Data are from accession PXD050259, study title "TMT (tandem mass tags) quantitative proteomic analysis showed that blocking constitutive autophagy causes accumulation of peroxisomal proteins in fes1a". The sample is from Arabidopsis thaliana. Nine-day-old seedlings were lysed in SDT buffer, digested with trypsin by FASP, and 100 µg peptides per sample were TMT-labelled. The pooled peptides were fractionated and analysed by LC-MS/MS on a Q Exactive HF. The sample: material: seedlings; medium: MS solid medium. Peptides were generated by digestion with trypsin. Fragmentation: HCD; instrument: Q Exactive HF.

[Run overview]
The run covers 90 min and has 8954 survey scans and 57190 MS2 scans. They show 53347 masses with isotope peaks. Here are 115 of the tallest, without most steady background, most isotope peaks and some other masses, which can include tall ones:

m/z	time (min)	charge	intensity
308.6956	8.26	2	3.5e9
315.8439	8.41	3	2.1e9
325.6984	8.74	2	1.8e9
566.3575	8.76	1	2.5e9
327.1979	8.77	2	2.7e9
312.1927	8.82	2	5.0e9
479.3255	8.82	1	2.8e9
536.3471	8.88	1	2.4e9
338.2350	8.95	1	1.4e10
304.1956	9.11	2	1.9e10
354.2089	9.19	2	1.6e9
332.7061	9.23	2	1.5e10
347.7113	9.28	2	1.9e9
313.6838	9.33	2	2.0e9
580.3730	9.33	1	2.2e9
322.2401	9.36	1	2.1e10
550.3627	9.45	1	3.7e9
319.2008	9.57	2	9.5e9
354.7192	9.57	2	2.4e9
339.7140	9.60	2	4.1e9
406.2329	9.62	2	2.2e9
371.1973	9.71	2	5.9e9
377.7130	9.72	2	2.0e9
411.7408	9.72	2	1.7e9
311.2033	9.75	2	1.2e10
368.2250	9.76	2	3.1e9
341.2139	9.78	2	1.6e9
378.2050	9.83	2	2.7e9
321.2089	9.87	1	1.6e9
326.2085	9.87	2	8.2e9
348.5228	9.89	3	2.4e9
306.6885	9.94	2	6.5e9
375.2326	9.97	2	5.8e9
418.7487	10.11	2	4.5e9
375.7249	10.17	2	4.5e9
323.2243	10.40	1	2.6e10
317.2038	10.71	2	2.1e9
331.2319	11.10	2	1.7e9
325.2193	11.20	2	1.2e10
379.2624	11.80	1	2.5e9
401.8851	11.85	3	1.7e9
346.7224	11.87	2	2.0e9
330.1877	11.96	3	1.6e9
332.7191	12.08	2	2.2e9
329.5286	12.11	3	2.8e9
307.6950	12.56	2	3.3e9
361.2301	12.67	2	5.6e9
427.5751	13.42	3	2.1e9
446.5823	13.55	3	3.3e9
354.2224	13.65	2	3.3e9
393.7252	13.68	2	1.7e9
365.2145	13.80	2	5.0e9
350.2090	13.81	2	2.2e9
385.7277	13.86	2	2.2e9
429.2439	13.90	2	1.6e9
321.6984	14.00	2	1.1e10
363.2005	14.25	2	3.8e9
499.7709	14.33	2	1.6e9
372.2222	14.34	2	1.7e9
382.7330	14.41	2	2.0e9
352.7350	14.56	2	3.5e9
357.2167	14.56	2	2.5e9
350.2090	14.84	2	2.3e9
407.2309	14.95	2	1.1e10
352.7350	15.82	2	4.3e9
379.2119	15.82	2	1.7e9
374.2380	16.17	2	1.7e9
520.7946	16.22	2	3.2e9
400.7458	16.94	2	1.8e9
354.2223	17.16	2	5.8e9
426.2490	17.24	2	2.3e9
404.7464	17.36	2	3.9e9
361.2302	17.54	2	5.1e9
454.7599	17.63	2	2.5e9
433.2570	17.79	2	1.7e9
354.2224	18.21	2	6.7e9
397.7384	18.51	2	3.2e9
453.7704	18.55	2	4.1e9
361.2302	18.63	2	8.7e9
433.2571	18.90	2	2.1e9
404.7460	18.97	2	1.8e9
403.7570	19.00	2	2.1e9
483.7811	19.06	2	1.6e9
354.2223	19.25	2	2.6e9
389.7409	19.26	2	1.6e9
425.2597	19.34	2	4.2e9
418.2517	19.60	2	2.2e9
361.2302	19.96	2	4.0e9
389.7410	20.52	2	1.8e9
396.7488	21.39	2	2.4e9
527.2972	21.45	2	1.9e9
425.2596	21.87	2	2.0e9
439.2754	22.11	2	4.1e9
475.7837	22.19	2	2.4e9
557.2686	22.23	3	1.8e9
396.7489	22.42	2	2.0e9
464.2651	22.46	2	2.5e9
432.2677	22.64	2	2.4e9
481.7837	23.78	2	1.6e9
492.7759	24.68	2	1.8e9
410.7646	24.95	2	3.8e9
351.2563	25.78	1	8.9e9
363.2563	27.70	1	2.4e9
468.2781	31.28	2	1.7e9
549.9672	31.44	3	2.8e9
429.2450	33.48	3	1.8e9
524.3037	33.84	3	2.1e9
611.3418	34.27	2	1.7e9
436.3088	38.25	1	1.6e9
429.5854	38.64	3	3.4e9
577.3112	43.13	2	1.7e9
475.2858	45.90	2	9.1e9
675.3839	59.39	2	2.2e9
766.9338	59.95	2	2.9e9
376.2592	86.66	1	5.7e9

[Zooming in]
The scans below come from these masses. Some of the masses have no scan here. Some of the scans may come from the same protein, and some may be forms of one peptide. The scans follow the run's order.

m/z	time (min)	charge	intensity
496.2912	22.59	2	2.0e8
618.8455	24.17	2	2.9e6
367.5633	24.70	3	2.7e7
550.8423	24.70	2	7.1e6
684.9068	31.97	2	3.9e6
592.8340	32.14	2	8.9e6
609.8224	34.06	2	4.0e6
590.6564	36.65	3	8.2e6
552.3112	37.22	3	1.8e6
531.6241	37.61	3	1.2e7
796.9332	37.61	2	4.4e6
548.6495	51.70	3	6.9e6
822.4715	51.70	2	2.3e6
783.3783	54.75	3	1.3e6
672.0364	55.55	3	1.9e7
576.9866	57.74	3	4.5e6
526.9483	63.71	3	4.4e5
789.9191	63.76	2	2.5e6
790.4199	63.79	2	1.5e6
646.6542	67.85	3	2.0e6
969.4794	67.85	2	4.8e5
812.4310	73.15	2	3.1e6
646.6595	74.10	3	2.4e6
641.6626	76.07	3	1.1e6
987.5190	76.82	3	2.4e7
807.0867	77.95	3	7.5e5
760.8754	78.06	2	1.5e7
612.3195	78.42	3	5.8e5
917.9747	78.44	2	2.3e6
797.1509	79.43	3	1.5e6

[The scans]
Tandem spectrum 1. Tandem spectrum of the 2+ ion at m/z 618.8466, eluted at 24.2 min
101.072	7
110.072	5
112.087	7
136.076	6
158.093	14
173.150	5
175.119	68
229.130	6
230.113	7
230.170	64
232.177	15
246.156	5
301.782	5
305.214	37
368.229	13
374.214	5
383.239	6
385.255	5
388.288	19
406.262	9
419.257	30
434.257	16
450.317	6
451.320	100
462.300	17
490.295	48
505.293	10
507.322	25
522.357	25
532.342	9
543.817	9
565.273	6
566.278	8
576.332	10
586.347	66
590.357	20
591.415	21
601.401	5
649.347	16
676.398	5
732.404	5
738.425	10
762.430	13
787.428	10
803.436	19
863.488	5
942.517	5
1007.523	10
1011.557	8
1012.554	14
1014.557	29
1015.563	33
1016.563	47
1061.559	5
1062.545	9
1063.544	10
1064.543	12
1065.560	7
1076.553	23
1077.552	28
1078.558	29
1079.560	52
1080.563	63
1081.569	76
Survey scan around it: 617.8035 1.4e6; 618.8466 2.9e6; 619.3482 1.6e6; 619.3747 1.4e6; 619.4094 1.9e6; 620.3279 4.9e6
Peak identities:
| m/z | ion |
|---|---|
| 175.119 | y1 |
| 246.156 | y2 |
| 374.214 | y3 |
| 732.404 | y7 |
| 803.436 | y8 |
| 434.257 | b1 |
| 505.293 | b2 |
| 649.347 | b4 |
| 762.430 | b5 |
| 863.488 | b6 |
| 158.093 | y1-NH3 |
| 229.130 | y2-NH3 |
| 406.262 | a1 |
| 101.072 | immonium Q |
| 112.087 | immonium R-NH3 |
| 305.214 | cleaved tag |
Candidate: (+304.21)-EASGITQAR
Match confidence: 0.90

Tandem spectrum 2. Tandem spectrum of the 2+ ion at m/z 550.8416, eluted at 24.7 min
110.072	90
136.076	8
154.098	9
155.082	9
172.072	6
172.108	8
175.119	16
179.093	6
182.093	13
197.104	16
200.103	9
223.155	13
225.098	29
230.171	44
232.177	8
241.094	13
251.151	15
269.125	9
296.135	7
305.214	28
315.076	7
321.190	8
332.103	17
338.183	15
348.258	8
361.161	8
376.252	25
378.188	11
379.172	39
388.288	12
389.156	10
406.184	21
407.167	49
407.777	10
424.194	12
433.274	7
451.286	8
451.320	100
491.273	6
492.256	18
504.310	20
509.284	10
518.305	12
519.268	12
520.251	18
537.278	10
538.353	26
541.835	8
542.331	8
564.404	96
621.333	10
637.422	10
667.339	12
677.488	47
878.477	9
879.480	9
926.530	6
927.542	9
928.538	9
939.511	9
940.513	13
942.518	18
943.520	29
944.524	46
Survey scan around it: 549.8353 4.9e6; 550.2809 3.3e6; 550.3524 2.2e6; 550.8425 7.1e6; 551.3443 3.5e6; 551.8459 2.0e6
Peak identities:
| m/z | ion |
|---|---|
| 451.320 | y1 |
| 564.404 | y2 |
| 677.488 | y3 |
| 407.777 | y4^2 |
| 200.103 | b2 |
| 424.194 | b4 |
| 537.278 | b5 |
| 182.093 | b2-H2O |
| 269.125 | b3-H2O |
| 406.184 | b4-H2O |
| 407.167 | b4-NH3 |
| 519.268 | b5-H2O |
| 520.251 | b5-NH3 |
| 172.108 | a2 |
| 509.284 | a5 |
| 541.835 | p-H2O^2 |
| 542.331 | p-NH3^2 |
| 197.104 | int(SH-CO) |
| 223.155 | int(HL-CO) |
| 225.098 | int(SH) |
| 251.151 | int(HL) |
| 296.135 | int(ASH) |
| 338.183 | int(SHL) |
| 110.072 | immonium H |
| 305.214 | cleaved tag |
Candidate: QASHLLK(+304.21)
Match confidence: 0.99

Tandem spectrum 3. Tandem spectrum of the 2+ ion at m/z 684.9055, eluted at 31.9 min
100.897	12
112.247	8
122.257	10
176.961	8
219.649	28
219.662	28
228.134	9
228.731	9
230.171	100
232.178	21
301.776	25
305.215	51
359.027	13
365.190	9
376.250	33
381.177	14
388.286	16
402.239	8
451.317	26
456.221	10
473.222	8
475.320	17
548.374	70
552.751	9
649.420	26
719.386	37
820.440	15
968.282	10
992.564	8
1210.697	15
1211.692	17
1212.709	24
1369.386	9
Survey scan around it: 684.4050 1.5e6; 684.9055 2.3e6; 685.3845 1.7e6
Peak identities:
| m/z | ion |
|---|---|
| 451.317 | y1 |
| 548.374 | y2 |
| 649.420 | y3 |
| 992.564 | y6 |
| 376.250 | b1 |
| 475.320 | b2 |
| 719.386 | b4 |
| 820.440 | b5 |
| 305.215 | cleaved tag |
Candidate: (+304.21)-AVEDTPK(+304.21) isolated at M+1
Match confidence: 0.98

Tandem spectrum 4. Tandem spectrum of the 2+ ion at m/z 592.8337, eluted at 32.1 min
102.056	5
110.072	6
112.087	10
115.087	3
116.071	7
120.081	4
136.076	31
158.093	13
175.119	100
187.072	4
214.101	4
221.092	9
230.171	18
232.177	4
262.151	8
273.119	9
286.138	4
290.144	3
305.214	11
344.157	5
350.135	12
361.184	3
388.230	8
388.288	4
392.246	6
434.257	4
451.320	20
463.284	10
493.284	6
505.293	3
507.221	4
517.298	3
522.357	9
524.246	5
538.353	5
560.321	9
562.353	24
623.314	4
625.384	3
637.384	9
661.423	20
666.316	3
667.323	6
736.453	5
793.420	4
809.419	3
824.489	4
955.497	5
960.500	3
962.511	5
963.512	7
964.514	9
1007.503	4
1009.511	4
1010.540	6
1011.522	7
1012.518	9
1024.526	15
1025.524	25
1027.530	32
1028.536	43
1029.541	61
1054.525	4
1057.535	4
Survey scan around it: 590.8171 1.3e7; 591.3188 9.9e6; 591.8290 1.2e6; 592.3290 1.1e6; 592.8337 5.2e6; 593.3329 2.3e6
Peak identities:
| m/z | ion |
|---|---|
| 175.119 | y1 |
| 290.144 | y2 |
| 361.184 | y3 |
| 524.246 | y4 |
| 623.314 | y5 |
| 793.420 | y7 |
| 392.246 | b1 |
| 463.284 | b2 |
| 562.353 | b3 |
| 661.423 | b4 |
| 824.489 | b5 |
| 1010.540 | b7 |
| 158.093 | y1-NH3 |
| 273.119 | y2-NH3 |
| 344.157 | y3-NH3 |
| 507.221 | y4-NH3 |
| 350.135 | int(YAD) |
| 112.087 | immonium R-NH3 |
| 136.076 | immonium Y |
| 305.214 | cleaved tag |
Candidate: (+304.21)-SAVVYADR
Match confidence: 0.99

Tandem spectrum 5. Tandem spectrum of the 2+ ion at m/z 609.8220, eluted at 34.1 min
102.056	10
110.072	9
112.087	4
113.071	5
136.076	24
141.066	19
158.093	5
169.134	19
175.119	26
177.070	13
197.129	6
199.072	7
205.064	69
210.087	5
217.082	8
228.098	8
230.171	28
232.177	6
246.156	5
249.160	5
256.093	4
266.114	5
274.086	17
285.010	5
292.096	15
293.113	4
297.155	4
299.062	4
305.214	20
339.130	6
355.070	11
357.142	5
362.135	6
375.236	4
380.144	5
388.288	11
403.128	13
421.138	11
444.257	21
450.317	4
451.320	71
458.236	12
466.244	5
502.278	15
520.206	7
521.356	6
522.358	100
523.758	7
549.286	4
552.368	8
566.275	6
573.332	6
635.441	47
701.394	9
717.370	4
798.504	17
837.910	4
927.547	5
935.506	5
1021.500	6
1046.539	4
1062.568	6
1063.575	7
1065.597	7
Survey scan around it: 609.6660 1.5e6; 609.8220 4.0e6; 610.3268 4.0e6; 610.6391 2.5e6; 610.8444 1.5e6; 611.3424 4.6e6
Peak identities:
| m/z | ion |
|---|---|
| 451.320 | y1 |
| 522.358 | y2 |
| 635.441 | y3 |
| 798.504 | y4 |
| 927.547 | y5 |
| 205.064 | b2 |
| 292.096 | b3 |
| 421.138 | b4 |
| 141.066 | b2-CH4SO |
| 228.098 | b3-CH4SO |
| 274.086 | b3-H2O |
| 357.142 | b4-CH4SO |
| 403.128 | b4-H2O |
| 520.206 | b5-CH4SO |
| 177.070 | a2 |
| 199.072 | int(SE-H2O) |
| 217.082 | int(SE) |
| 293.113 | int(EY) |
| 362.135 | int(SEY-H2O) |
| 380.144 | int(SEY) |
| 102.056 | immonium E |
| 136.076 | immonium Y |
| 305.214 | cleaved tag |
Candidate: M(+15.99)GSEYLAK(+304.21)
Match confidence: 0.99

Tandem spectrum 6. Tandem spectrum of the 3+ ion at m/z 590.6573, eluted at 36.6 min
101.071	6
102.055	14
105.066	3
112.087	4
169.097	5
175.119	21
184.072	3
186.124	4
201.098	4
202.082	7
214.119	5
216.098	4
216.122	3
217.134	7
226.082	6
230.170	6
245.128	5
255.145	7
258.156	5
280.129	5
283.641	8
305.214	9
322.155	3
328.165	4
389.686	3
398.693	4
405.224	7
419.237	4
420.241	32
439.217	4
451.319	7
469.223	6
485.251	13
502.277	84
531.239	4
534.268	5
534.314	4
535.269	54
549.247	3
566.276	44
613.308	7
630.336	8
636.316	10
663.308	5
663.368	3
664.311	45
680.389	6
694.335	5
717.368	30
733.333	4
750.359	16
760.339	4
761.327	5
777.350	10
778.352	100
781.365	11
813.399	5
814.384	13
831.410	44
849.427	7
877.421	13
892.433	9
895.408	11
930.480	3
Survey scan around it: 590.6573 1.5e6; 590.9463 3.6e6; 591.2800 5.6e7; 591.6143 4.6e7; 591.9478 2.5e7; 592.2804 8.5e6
Peak identities:
| m/z | ion |
|---|---|
| 451.319 | y1 |
| 680.389 | y3 |
| 663.368 | b3 |
| 892.433 | b5 |
| 101.071 | immonium Q |
| 102.055 | immonium E |
| 305.214 | cleaved tag |
Candidate: (+304.21)-TQEDNVVNDK(+304.21)
Match confidence: 0.90
Probably co-isolated: (+304.21)-DDENVNSQPFM(+15.99)R, charge 3, m/z 591.28; its peaks: y1 175.119, y2 322.155, y3 469.223, b2 535.269, y4 566.276, b3 664.311, y5 694.335, b4 778.352, y6 781.365, b5 877.421, y7 895.408

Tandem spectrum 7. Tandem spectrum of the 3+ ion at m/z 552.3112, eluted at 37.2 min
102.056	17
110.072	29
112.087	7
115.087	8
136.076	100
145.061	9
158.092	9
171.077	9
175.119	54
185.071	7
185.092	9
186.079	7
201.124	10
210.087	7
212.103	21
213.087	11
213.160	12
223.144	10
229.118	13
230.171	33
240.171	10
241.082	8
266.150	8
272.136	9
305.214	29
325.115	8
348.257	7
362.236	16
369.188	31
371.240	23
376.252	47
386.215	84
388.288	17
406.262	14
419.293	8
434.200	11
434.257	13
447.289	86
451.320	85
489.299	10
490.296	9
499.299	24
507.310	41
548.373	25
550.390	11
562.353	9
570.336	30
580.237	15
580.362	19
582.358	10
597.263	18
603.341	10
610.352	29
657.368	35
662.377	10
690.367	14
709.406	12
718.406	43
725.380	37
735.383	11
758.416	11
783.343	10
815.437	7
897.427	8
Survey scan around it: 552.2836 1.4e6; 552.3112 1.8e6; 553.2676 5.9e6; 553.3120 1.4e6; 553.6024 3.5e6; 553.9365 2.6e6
Peak identities:
| m/z | ion |
|---|---|
| 451.320 | y1 |
| 580.362 | y2 |
| 709.406 | y3 |
| 406.262 | b1 |
| 507.310 | b2 |
| 718.406 | b4 |
| 562.353 | y2-H2O |
| 489.299 | b2-H2O |
| 102.056 | immonium E |
| 305.214 | cleaved tag |
Candidate: (+304.21)-TTPNVEEEK(+304.21)
Match confidence: 0.90

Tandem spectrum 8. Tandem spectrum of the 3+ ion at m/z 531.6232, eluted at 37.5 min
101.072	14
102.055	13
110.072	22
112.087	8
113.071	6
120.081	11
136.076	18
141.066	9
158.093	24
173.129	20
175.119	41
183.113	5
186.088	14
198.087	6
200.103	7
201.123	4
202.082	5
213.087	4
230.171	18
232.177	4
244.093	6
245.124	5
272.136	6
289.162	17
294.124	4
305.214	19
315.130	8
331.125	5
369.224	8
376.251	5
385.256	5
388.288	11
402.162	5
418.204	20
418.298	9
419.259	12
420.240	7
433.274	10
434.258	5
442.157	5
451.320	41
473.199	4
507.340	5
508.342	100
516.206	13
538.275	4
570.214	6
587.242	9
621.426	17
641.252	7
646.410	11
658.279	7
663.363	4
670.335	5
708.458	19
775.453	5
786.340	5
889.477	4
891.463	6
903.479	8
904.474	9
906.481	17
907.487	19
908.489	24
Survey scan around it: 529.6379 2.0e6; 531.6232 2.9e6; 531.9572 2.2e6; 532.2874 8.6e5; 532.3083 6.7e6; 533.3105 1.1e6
Peak identities:
| m/z | ion |
|---|---|
| 451.320 | y1 |
| 508.342 | y2 |
| 621.426 | y3 |
| 708.458 | y4 |
| 186.088 | b2 |
| 516.206 | b5 |
| 587.242 | b6 |
| 658.279 | b7 |
| 786.340 | b8 |
| 570.214 | b6-NH3 |
| 641.252 | b7-NH3 |
| 158.093 | a2 |
| 245.124 | a3 |
| 315.130 | int(NEA) |
| 331.125 | int(SNE) |
| 402.162 | int(ASNE) |
| 101.072 | immonium Q |
| 102.055 | immonium E |
| 305.214 | cleaved tag |
Candidate: NASNEAAQVSIGK(+304.21)
Match confidence: 0.99

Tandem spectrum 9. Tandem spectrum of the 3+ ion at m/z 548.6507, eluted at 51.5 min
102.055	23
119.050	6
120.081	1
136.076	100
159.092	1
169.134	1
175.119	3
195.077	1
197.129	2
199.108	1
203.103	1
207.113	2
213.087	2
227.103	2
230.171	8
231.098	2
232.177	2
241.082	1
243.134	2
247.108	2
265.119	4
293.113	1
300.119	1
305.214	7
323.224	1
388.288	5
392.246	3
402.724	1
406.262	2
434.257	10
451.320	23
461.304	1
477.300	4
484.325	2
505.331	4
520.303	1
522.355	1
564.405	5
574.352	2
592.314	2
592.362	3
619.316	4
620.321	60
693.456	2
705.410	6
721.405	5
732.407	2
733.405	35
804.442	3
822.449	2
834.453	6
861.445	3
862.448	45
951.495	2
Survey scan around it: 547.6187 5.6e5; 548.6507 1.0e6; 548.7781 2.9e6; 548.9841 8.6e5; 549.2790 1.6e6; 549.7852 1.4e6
Peak identities:
| m/z | ion |
|---|---|
| 451.320 | y1 |
| 564.405 | y2 |
| 392.246 | b1 |
| 505.331 | b2 |
| 592.362 | b3 |
| 721.405 | b4 |
| 822.449 | b5 |
| 951.495 | b6 |
| 574.352 | b3-H2O |
| 804.442 | b5-H2O |
| 102.055 | immonium E |
| 305.214 | cleaved tag |
Candidate: (+304.21)-SISETEELK(+304.21)
Match confidence: 0.90

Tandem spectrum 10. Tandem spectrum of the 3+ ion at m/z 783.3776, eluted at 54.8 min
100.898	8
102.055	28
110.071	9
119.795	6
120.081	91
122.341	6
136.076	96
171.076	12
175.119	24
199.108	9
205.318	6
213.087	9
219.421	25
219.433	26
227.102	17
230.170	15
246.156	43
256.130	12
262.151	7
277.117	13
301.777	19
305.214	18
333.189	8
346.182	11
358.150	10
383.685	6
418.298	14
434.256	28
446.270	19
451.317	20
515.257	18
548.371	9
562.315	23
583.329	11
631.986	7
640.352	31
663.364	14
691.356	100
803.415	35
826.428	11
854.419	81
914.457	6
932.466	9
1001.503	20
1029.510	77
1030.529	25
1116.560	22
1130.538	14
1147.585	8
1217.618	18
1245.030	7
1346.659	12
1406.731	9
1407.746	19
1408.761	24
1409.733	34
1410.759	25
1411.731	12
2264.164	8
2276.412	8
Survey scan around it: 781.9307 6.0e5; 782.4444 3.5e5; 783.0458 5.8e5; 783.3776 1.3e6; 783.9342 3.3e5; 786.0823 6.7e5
Peak identities:
| m/z | ion |
|---|---|
| 175.119 | y1 |
| 262.151 | y2 |
| 333.189 | y3 |
| 446.270 | y4 |
| 583.329 | y5 |
| 640.352 | y6 |
| 803.415 | y7 |
| 932.466 | y8 |
| 1029.510 | y9 |
| 515.257 | y9^2 |
| 434.256 | b1 |
| 562.315 | b2 |
| 691.356 | b3 |
| 854.419 | b4 |
| 1130.538 | b6 |
| 914.457 | y8-H2O |
| 663.364 | a3 |
| 826.428 | a4 |
| 199.108 | int(PE-CO) |
| 227.102 | int(PE) |
| 277.117 | int(FE) |
| 358.150 | int(YGH) |
| 102.055 | immonium E |
| 110.071 | immonium H |
| 120.081 | immonium F |
| 136.076 | immonium Y |
| 305.214 | cleaved tag |
Candidate: (+304.21)-EQEYFETSPEYGHLASR isolated at M+1
Match confidence: 0.99

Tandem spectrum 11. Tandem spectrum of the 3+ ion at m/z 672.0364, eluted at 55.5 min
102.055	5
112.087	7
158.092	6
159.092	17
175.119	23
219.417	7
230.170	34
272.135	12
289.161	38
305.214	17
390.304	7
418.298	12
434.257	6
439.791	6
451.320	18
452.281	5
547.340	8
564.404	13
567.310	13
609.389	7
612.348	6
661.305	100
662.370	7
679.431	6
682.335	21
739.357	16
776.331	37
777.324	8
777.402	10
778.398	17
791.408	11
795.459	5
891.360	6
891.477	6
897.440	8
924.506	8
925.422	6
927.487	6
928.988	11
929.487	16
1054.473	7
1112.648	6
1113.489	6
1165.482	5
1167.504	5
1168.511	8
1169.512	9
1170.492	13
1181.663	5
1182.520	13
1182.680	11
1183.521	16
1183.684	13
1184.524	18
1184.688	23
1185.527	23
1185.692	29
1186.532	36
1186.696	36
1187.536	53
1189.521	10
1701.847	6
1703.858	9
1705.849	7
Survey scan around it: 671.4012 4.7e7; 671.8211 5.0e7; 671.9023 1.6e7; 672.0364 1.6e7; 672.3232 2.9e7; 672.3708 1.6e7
Peak identities:
| m/z | ion |
|---|---|
| 451.320 | y1 |
| 609.389 | y3 |
| 439.791 | y5^2 |
| 612.348 | y8^2 |
| 434.257 | b1 |
| 547.340 | b2 |
| 791.408 | b4 |
| 102.055 | immonium E |
| 112.087 | immonium R-NH3 |
| 305.214 | cleaved tag |
Candidate: (+304.21)-EIEDETDRITGK(+304.21)
Match confidence: 0.90
Probably co-isolated: (+304.21)-FDDGWENR, charge 2, m/z 671.82; its peaks: y1 175.119, y2 289.161, b2 567.310, y5 661.305, b3 682.335, b4 739.357, y6 776.331, y7 891.360, b6 1054.473

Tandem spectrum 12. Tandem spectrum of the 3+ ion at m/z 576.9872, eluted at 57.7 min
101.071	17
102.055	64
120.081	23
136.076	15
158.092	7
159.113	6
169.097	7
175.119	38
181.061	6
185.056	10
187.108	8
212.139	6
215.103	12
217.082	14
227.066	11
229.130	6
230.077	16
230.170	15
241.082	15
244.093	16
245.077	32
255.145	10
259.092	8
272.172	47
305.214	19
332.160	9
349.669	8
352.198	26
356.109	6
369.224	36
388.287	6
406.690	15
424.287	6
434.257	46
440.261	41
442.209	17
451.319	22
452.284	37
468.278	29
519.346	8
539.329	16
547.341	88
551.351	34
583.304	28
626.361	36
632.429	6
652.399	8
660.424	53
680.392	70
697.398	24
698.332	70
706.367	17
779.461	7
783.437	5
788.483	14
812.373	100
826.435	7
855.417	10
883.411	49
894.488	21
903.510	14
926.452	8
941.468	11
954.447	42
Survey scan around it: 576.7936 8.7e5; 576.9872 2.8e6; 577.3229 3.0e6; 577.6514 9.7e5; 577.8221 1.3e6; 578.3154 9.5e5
Peak identities:
| m/z | ion |
|---|---|
| 175.119 | y1 |
| 272.172 | y2 |
| 369.224 | y3 |
| 440.261 | y4 |
| 539.329 | y5 |
| 626.361 | y6 |
| 697.398 | y7 |
| 826.435 | y8 |
| 941.468 | y9 |
| 434.257 | b1 |
| 547.341 | b2 |
| 660.424 | b3 |
| 788.483 | b4 |
| 903.510 | b5 |
| 158.092 | y1-NH3 |
| 255.145 | y2-NH3 |
| 352.198 | y3-NH3 |
| 519.346 | a2 |
| 632.429 | a3 |
| 101.071 | immonium Q |
| 102.055 | immonium E |
| 305.214 | cleaved tag |
Candidate: (+304.21)-ELLQDEASVAPPR
Match confidence: 0.99

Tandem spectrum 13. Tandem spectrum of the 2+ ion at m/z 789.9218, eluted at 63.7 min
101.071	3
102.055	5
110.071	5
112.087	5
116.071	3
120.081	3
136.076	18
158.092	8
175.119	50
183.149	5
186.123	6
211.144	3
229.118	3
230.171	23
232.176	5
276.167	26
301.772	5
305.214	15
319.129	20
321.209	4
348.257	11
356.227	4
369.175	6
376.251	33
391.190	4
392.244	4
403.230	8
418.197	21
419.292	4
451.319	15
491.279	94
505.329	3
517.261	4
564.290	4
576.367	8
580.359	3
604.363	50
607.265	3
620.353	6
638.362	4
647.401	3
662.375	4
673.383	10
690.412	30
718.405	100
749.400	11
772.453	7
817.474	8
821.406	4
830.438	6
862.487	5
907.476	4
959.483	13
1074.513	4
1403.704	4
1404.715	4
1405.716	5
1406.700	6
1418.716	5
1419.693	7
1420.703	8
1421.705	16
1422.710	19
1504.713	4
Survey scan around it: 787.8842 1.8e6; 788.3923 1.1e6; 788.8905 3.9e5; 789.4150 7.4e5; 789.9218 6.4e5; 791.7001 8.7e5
Peak identities:
| m/z | ion |
|---|---|
| 175.119 | y1 |
| 403.230 | y3 |
| 830.438 | y7 |
| 959.483 | y8 |
| 1074.513 | y9 |
| 392.244 | b1 |
| 505.329 | b2 |
| 620.353 | b3 |
| 749.400 | b4 |
| 862.487 | b5 |
| 1404.715 | b10 |
| 158.092 | y1-NH3 |
| 102.055 | immonium E |
| 112.087 | immonium R-NH3 |
| 305.214 | cleaved tag |
| 1405.716 | b10 13C |
Candidate: (+304.21)-SIDEINAELDR
Match confidence: 0.99

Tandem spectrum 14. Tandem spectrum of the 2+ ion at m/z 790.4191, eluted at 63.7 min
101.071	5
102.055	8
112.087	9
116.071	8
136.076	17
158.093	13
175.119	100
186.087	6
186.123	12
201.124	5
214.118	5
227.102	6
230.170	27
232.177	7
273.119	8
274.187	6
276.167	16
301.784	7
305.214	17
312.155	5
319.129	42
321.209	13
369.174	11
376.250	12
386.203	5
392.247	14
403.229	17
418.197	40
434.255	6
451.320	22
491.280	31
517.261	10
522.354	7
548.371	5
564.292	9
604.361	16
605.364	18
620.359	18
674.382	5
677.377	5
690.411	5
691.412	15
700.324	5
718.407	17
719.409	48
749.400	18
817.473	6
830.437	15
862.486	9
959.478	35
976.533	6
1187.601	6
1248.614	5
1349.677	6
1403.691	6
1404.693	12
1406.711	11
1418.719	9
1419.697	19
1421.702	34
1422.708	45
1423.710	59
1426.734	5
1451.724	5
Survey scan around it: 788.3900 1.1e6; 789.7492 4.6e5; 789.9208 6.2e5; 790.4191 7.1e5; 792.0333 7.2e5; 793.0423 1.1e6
Peak identities:
| m/z | ion |
|---|---|
| 175.119 | y1 |
| 403.229 | y3 |
| 830.437 | y7 |
| 959.478 | y8 |
| 1187.601 | y10 |
| 392.247 | b1 |
| 620.359 | b3 |
| 749.400 | b4 |
| 862.486 | b5 |
| 976.533 | b6 |
| 158.093 | y1-NH3 |
| 273.119 | y2-NH3 |
| 386.203 | y3-NH3 |
| 700.324 | y6-NH3 |
| 102.055 | immonium E |
| 112.087 | immonium R-NH3 |
| 305.214 | cleaved tag |
Candidate: (+304.21)-SIDEINAELDR isolated at M+1
Match confidence: 0.99

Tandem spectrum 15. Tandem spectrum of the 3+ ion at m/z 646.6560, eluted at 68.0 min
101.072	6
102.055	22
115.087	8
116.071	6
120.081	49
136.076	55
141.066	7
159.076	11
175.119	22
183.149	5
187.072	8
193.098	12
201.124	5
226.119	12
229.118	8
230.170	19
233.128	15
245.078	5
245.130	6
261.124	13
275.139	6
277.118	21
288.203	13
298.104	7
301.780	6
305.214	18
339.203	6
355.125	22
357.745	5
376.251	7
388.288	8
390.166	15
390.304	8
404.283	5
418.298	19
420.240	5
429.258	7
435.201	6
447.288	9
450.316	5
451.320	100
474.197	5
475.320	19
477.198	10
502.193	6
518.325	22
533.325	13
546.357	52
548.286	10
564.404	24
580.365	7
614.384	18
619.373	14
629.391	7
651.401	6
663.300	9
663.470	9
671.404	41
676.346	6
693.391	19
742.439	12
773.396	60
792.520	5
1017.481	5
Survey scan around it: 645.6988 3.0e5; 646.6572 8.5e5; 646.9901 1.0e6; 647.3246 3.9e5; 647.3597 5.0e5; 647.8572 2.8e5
Peak identities:
| m/z | ion |
|---|---|
| 175.119 | y1 |
| 435.201 | y3 |
| 548.286 | y4 |
| 676.346 | y5 |
| 773.396 | y6 |
| 418.298 | b1 |
| 475.320 | b2 |
| 546.357 | b3 |
| 693.391 | b4 |
| 629.391 | b4-CH4SO |
| 390.304 | a1 |
| 339.203 | int(PQL) |
| 101.072 | immonium Q |
| 102.055 | immonium E |
| 305.214 | cleaved tag |
Candidate: (+304.21)-LGAM(+15.99)LDEDPQLMER
Match confidence: 0.90

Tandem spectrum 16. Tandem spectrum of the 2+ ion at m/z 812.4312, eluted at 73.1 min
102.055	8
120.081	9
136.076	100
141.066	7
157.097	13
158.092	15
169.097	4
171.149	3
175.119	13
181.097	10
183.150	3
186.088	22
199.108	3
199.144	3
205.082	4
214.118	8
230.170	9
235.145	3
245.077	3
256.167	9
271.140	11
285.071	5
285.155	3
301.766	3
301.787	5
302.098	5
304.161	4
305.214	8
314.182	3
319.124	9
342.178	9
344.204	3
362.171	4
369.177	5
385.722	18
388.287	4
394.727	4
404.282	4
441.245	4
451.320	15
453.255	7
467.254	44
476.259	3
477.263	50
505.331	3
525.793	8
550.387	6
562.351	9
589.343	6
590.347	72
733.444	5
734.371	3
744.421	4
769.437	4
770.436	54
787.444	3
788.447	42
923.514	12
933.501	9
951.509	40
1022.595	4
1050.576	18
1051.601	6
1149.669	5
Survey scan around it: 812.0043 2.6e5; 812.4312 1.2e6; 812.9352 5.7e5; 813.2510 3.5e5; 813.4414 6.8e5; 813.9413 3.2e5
Peak identities:
| m/z | ion |
|---|---|
| 205.082 | y2 |
| 319.124 | y3 |
| 477.263 | b2 |
| 590.347 | b3 |
| 788.447 | b5 |
| 951.509 | b6 |
| 1050.576 | b7 |
| 302.098 | y3-NH3 |
| 770.436 | b5-H2O |
| 933.501 | b6-H2O |
| 562.351 | a3 |
| 923.514 | a6 |
| 157.097 | int(VG) |
| 158.092 | int(NA-CO) |
| 171.149 | int(VV-CO) |
| 181.097 | int(PT-H2O) |
| 186.088 | int(NA) |
| 199.108 | int(PT) |
| 199.144 | int(VV) |
| 214.118 | int(VN) |
| 256.167 | int(VVG) |
| 271.140 | int(GVN) |
| 285.155 | int(VNA) |
| 342.178 | int(GVNA) |
| 362.171 | int(PTY) |
| 136.076 | immonium Y |
| 305.214 | cleaved tag |
Candidate: (+304.21)-GDIPTYVVGVNAD
Match confidence: 0.99

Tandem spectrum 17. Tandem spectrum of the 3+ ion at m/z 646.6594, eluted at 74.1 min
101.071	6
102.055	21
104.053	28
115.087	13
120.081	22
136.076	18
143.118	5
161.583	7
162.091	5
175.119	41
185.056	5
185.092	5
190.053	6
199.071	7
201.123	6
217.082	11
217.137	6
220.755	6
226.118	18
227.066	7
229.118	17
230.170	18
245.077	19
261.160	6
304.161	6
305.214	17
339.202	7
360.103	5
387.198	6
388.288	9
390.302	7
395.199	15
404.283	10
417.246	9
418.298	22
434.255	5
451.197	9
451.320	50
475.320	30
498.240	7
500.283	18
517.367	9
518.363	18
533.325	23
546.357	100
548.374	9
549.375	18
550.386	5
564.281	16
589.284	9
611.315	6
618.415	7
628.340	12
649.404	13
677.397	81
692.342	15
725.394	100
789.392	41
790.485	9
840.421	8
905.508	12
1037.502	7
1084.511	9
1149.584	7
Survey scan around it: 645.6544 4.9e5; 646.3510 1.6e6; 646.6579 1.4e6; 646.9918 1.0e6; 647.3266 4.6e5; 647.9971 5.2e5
Same precursor as scan 15, but 6 min later. A modification may sit on another residue here, which would move the fragments between the two sites. Recurring here: scan 15's b1, b2, b3 and y1.
Peak identities:
| m/z | ion |
|---|---|
| 175.119 | y1 |
| 304.161 | y2 |
| 451.197 | y3 |
| 564.281 | y4 |
| 692.342 | y5 |
| 789.392 | y6 |
| 395.199 | y6^2 |
| 418.298 | b1 |
| 475.320 | b2 |
| 546.357 | b3 |
| 677.397 | b4 |
| 790.485 | b5 |
| 905.508 | b6 |
| 1149.584 | b8 |
| 387.198 | y3-CH4SO |
| 500.283 | y4-CH4SO |
| 628.340 | y5-CH4SO |
| 725.394 | y6-CH4SO |
| 840.421 | y7-CH4SO |
| 390.302 | a1 |
| 518.363 | a3 |
| 649.404 | a4 |
| 201.123 | int(LD-CO) |
| 217.082 | int(DE-CO) |
| 226.118 | int(PQ) |
| 227.066 | int(DE-H2O) |
| 229.118 | int(LD) |
| 245.077 | int(DE) |
| 339.202 | int(PQL) |
| 360.103 | int(DED) |
| 101.071 | immonium Q |
| 102.055 | immonium E |
| 104.053 | immonium M |
| 305.214 | cleaved tag |
Candidate: (+304.21)-LGAMLDEDPQLM(+15.99)ER
Match confidence: 0.99

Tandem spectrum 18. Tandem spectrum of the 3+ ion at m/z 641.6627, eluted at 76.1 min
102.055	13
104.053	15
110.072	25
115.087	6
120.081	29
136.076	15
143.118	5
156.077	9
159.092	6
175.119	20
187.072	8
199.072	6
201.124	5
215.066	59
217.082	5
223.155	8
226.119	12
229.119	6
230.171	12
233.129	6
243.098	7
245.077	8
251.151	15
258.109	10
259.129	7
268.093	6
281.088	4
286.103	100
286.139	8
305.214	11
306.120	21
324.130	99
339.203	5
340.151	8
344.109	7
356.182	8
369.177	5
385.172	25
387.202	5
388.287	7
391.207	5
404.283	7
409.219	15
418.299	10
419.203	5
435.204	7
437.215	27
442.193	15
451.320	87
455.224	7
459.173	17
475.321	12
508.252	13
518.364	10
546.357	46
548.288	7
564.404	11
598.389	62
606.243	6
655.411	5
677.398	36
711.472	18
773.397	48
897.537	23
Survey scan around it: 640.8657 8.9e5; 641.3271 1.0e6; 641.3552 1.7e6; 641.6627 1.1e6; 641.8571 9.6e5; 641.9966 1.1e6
Peak identities:
| m/z | ion |
|---|---|
| 175.119 | y1 |
| 435.204 | y3 |
| 548.288 | y4 |
| 773.397 | y6 |
| 387.202 | y6^2 |
| 418.299 | b1 |
| 475.321 | b2 |
| 546.357 | b3 |
| 677.398 | b4 |
| 518.364 | a3 |
| 102.055 | immonium E |
| 104.053 | immonium M |
| 305.214 | cleaved tag |
Candidate: (+304.21)-LGAMLDEDPQLMER isolated at M+1
Match confidence: 0.99

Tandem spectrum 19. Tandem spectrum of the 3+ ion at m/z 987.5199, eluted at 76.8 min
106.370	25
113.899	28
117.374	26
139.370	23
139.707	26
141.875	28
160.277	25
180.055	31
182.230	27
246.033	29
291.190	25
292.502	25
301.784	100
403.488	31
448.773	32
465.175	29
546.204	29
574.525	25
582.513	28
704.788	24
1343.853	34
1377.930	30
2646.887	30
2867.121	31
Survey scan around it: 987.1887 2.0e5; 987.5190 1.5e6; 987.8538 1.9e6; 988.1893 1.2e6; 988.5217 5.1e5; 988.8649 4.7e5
Peak identities: no assignments
Candidate: no peptide assigned

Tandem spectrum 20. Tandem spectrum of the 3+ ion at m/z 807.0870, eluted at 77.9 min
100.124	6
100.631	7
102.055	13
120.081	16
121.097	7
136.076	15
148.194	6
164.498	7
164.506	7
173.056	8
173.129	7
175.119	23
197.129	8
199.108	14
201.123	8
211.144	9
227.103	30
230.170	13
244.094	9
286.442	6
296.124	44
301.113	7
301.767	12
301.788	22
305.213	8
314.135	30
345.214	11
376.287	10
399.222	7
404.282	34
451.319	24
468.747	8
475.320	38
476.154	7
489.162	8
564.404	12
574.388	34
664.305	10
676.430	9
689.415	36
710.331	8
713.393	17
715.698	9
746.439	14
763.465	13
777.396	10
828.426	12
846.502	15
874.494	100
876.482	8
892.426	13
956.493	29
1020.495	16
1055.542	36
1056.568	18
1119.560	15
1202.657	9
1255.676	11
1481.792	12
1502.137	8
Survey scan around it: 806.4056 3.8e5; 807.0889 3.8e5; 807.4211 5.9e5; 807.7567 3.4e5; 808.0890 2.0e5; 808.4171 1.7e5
Peak identities:
| m/z | ion |
|---|---|
| 175.119 | y1 |
| 664.305 | y5 |
| 777.396 | y6 |
| 892.426 | y7 |
| 1020.495 | y8 |
| 1119.560 | y9 |
| 404.282 | b1 |
| 475.320 | b2 |
| 574.388 | b3 |
| 689.415 | b4 |
| 746.439 | b5 |
| 874.494 | b6 |
| 713.393 | y6-CH4SO |
| 828.426 | y7-CH4SO |
| 1055.542 | y9-CH4SO |
| 376.287 | a1 |
| 846.502 | a6 |
| 296.124 | int(PES-H2O) |
| 301.113 | int(DGQ) |
| 314.135 | int(PES) |
| 102.055 | immonium E |
| 305.213 | cleaved tag |
Candidate: (+304.21)-VAVDGQPESIVQDIENM(+15.99)VR
Match confidence: 0.99

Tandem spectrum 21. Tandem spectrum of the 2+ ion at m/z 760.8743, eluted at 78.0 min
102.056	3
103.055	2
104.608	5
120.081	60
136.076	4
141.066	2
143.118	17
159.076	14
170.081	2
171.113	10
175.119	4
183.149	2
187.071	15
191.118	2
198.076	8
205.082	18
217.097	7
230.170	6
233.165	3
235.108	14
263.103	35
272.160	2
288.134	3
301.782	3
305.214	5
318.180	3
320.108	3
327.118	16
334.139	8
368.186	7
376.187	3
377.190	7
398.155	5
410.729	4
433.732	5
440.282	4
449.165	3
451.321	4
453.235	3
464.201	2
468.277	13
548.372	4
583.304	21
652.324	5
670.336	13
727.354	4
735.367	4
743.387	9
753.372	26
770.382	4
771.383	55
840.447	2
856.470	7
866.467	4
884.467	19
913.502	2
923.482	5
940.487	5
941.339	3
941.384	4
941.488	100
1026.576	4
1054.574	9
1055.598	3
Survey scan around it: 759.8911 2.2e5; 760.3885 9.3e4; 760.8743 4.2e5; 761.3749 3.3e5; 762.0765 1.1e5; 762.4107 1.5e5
Peak identities:
| m/z | ion |
|---|---|
| 205.082 | y2 |
| 320.108 | y3 |
| 468.277 | b1 |
| 583.304 | b2 |
| 670.336 | b3 |
| 771.383 | b4 |
| 884.467 | b5 |
| 941.488 | b6 |
| 1054.574 | b7 |
| 187.071 | y2-H2O |
| 449.165 | y4-H2O |
| 652.324 | b3-H2O |
| 753.372 | b4-H2O |
| 923.482 | b6-H2O |
| 440.282 | a1 |
| 743.387 | a4 |
| 856.470 | a5 |
| 1026.576 | a7 |
| 143.118 | int(LG-CO) |
| 171.113 | int(LG) |
| 235.108 | int(FD-CO) |
| 263.103 | int(FD) |
| 272.160 | int(TLG) |
| 318.180 | int(GIF) |
| 334.139 | int(FDA) |
| 376.187 | int(IFD) |
| 120.081 | immonium F |
| 136.076 | immonium Y |
| 305.214 | cleaved tag |
Candidate: (+304.21)-YDSTLGIFDAD
Match confidence: 0.99

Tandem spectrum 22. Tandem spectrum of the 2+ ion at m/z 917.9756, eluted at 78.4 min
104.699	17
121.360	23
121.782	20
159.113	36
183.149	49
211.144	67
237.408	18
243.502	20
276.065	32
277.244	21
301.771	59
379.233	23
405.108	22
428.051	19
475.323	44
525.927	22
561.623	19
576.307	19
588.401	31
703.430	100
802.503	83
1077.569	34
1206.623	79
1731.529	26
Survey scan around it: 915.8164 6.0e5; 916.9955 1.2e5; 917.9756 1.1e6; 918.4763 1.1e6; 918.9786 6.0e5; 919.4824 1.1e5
Peak identities:
| m/z | ion |
|---|---|
| 475.323 | b2 |
| 588.401 | b3 |
| 703.430 | b4 |
| 802.503 | b5 |
| 1077.569 | b7 |
| 1206.623 | b8 |
| 183.149 | int(PL-CO) |
| 211.144 | int(PL) |
| 276.065 | int(C(+57.02)D) |
| 405.108 | int(C(+57.02)DE) |
Candidate: (+304.21)-GILDVC(+57.02)DEPLVSVD
Match confidence: 0.85

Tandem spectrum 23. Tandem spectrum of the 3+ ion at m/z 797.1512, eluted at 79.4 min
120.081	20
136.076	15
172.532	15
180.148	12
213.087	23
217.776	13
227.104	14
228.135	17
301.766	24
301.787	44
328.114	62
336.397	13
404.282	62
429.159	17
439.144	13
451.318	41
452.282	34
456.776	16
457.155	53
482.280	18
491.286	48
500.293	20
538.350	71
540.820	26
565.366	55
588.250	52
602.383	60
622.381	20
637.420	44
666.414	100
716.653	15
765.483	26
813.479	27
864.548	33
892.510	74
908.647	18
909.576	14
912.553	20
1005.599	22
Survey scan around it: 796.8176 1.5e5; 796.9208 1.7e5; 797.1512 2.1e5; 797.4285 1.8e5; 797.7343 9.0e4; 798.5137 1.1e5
Peak identities:
| m/z | ion |
|---|---|
| 451.318 | y1 |
| 538.350 | y2 |
| 637.420 | y3 |
| 765.483 | y4 |
| 864.548 | y5 |
| 404.282 | b1 |
| 602.383 | b3 |
| 813.479 | b5 |
| 912.553 | b6 |
Candidate: (+304.21)-VPTPNVSVVDLVVQVSK(+304.21) isolated at M+1
Match confidence: 0.99

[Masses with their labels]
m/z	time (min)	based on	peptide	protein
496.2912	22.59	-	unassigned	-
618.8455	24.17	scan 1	(+304.21)-EASGITQAR	RING/FYVE/PHD zinc finger superfamily protein (Q9C6P8)
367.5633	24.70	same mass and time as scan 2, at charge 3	QASHLLK(+304.21)	GAPA1 (or a close relative)
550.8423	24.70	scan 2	QASHLLK(+304.21)	GAPA1 (or a close relative)
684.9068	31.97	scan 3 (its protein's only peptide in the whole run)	(+304.21)-AVEDTPK(+304.21) isolated at M+1	EIF4E1 (rests on one peptide)
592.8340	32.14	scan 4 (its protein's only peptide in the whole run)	(+304.21)-SAVVYADR	AAE1 (rests on one peptide)
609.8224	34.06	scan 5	M(+15.99)GSEYLAK(+304.21)	DRP1C (or a close relative)
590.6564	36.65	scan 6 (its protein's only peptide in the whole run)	(+304.21)-TQEDNVVNDK(+304.21)	At1g13730 (Q9LMX6) (rests on one peptide)
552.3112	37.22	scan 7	(+304.21)-TTPNVEEEK(+304.21)	RING/FYVE/PHD zinc finger superfamily protein (Q9C6P8)
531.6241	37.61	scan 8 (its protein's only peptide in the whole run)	NASNEAAQVSIGK(+304.21)	EIF4E1 (rests on one peptide)
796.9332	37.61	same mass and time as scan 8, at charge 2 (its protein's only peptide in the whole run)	NASNEAAQVSIGK(+304.21)	EIF4E1 (rests on one peptide)
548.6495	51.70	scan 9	(+304.21)-SISETEELK(+304.21)	DRP1C (or a close relative)
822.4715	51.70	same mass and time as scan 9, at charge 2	(+304.21)-SISETEELK(+304.21)	DRP1C (or a close relative)
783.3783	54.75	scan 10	(+304.21)-EQEYFETSPEYGHLASR isolated at M+1	DRP1C
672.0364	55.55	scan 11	(+304.21)-EIEDETDRITGK(+304.21)	DRP1C (or a close relative)
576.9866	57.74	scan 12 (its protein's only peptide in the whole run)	(+304.21)-ELLQDEASVAPPR	Putative peptide transporter protein (Q8VZN7) (rests on one peptide)
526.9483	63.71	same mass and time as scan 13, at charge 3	(+304.21)-SIDEINAELDR	DRP1C
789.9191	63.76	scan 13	(+304.21)-SIDEINAELDR	DRP1C
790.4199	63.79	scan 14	(+304.21)-SIDEINAELDR isolated at M+1	DRP1C
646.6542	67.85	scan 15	(+304.21)-LGAM(+15.99)LDEDPQLMER	DRP1C
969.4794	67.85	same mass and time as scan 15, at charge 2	(+304.21)-LGAM(+15.99)LDEDPQLMER	DRP1C
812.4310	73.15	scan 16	(+304.21)-GDIPTYVVGVNAD	GAPA1
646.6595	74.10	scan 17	(+304.21)-LGAMLDEDPQLM(+15.99)ER	DRP1C
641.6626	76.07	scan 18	(+304.21)-LGAMLDEDPQLMER isolated at M+1	DRP1C
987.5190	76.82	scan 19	unassigned	-
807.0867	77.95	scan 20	(+304.21)-VAVDGQPESIVQDIENM(+15.99)VR	DRP1C (or a close relative)
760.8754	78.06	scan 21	(+304.21)-YDSTLGIFDAD	GAPA1 (or a close relative)
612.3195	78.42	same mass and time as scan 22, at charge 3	(+304.21)-GILDVC(+57.02)DEPLVSVD	GAPA1 (or a close relative)
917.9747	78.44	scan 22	(+304.21)-GILDVC(+57.02)DEPLVSVD	GAPA1 (or a close relative)
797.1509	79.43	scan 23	(+304.21)-VPTPNVSVVDLVVQVSK(+304.21) isolated at M+1	GAPA1 (or a close relative)

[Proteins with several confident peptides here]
- Scans 1 and 7: 2 peptides of RING/FYVE/PHD zinc finger superfamily protein (At1g50620, Q9C6P8). These scans cover residues 183-191 and 597-605 of its 629 residues.
- Scans 2, 16, 21, 22 and 23: 5 peptides of Glyceraldehyde-3-phosphate dehydrogenase GAPA1, chloroplastic (GAPA1, P25856). These scans cover residues 101-118, 187-199, 295-311 and 332-345 of its 396 residues. 4 of the peptides could also come from a close relative.
- Scans 3 and 8: 2 peptides of Eukaryotic translation initiation factor 4E-1 (EIF4E1, O23252). These scans cover residues 2-8 and 190-202 of its 235 residues.
- Scans 5, 9, 10, 11, 13, 14, 15, 17, 18 and 20: 7 peptides of Phragmoplastin DRP1C (DRP1C, Q8LF21). These scans cover residues 107-118, 150-168, 262-286, 310-320, 441-449 and 577-590 of its 614 residues. 4 of the peptides could also come from a close relative.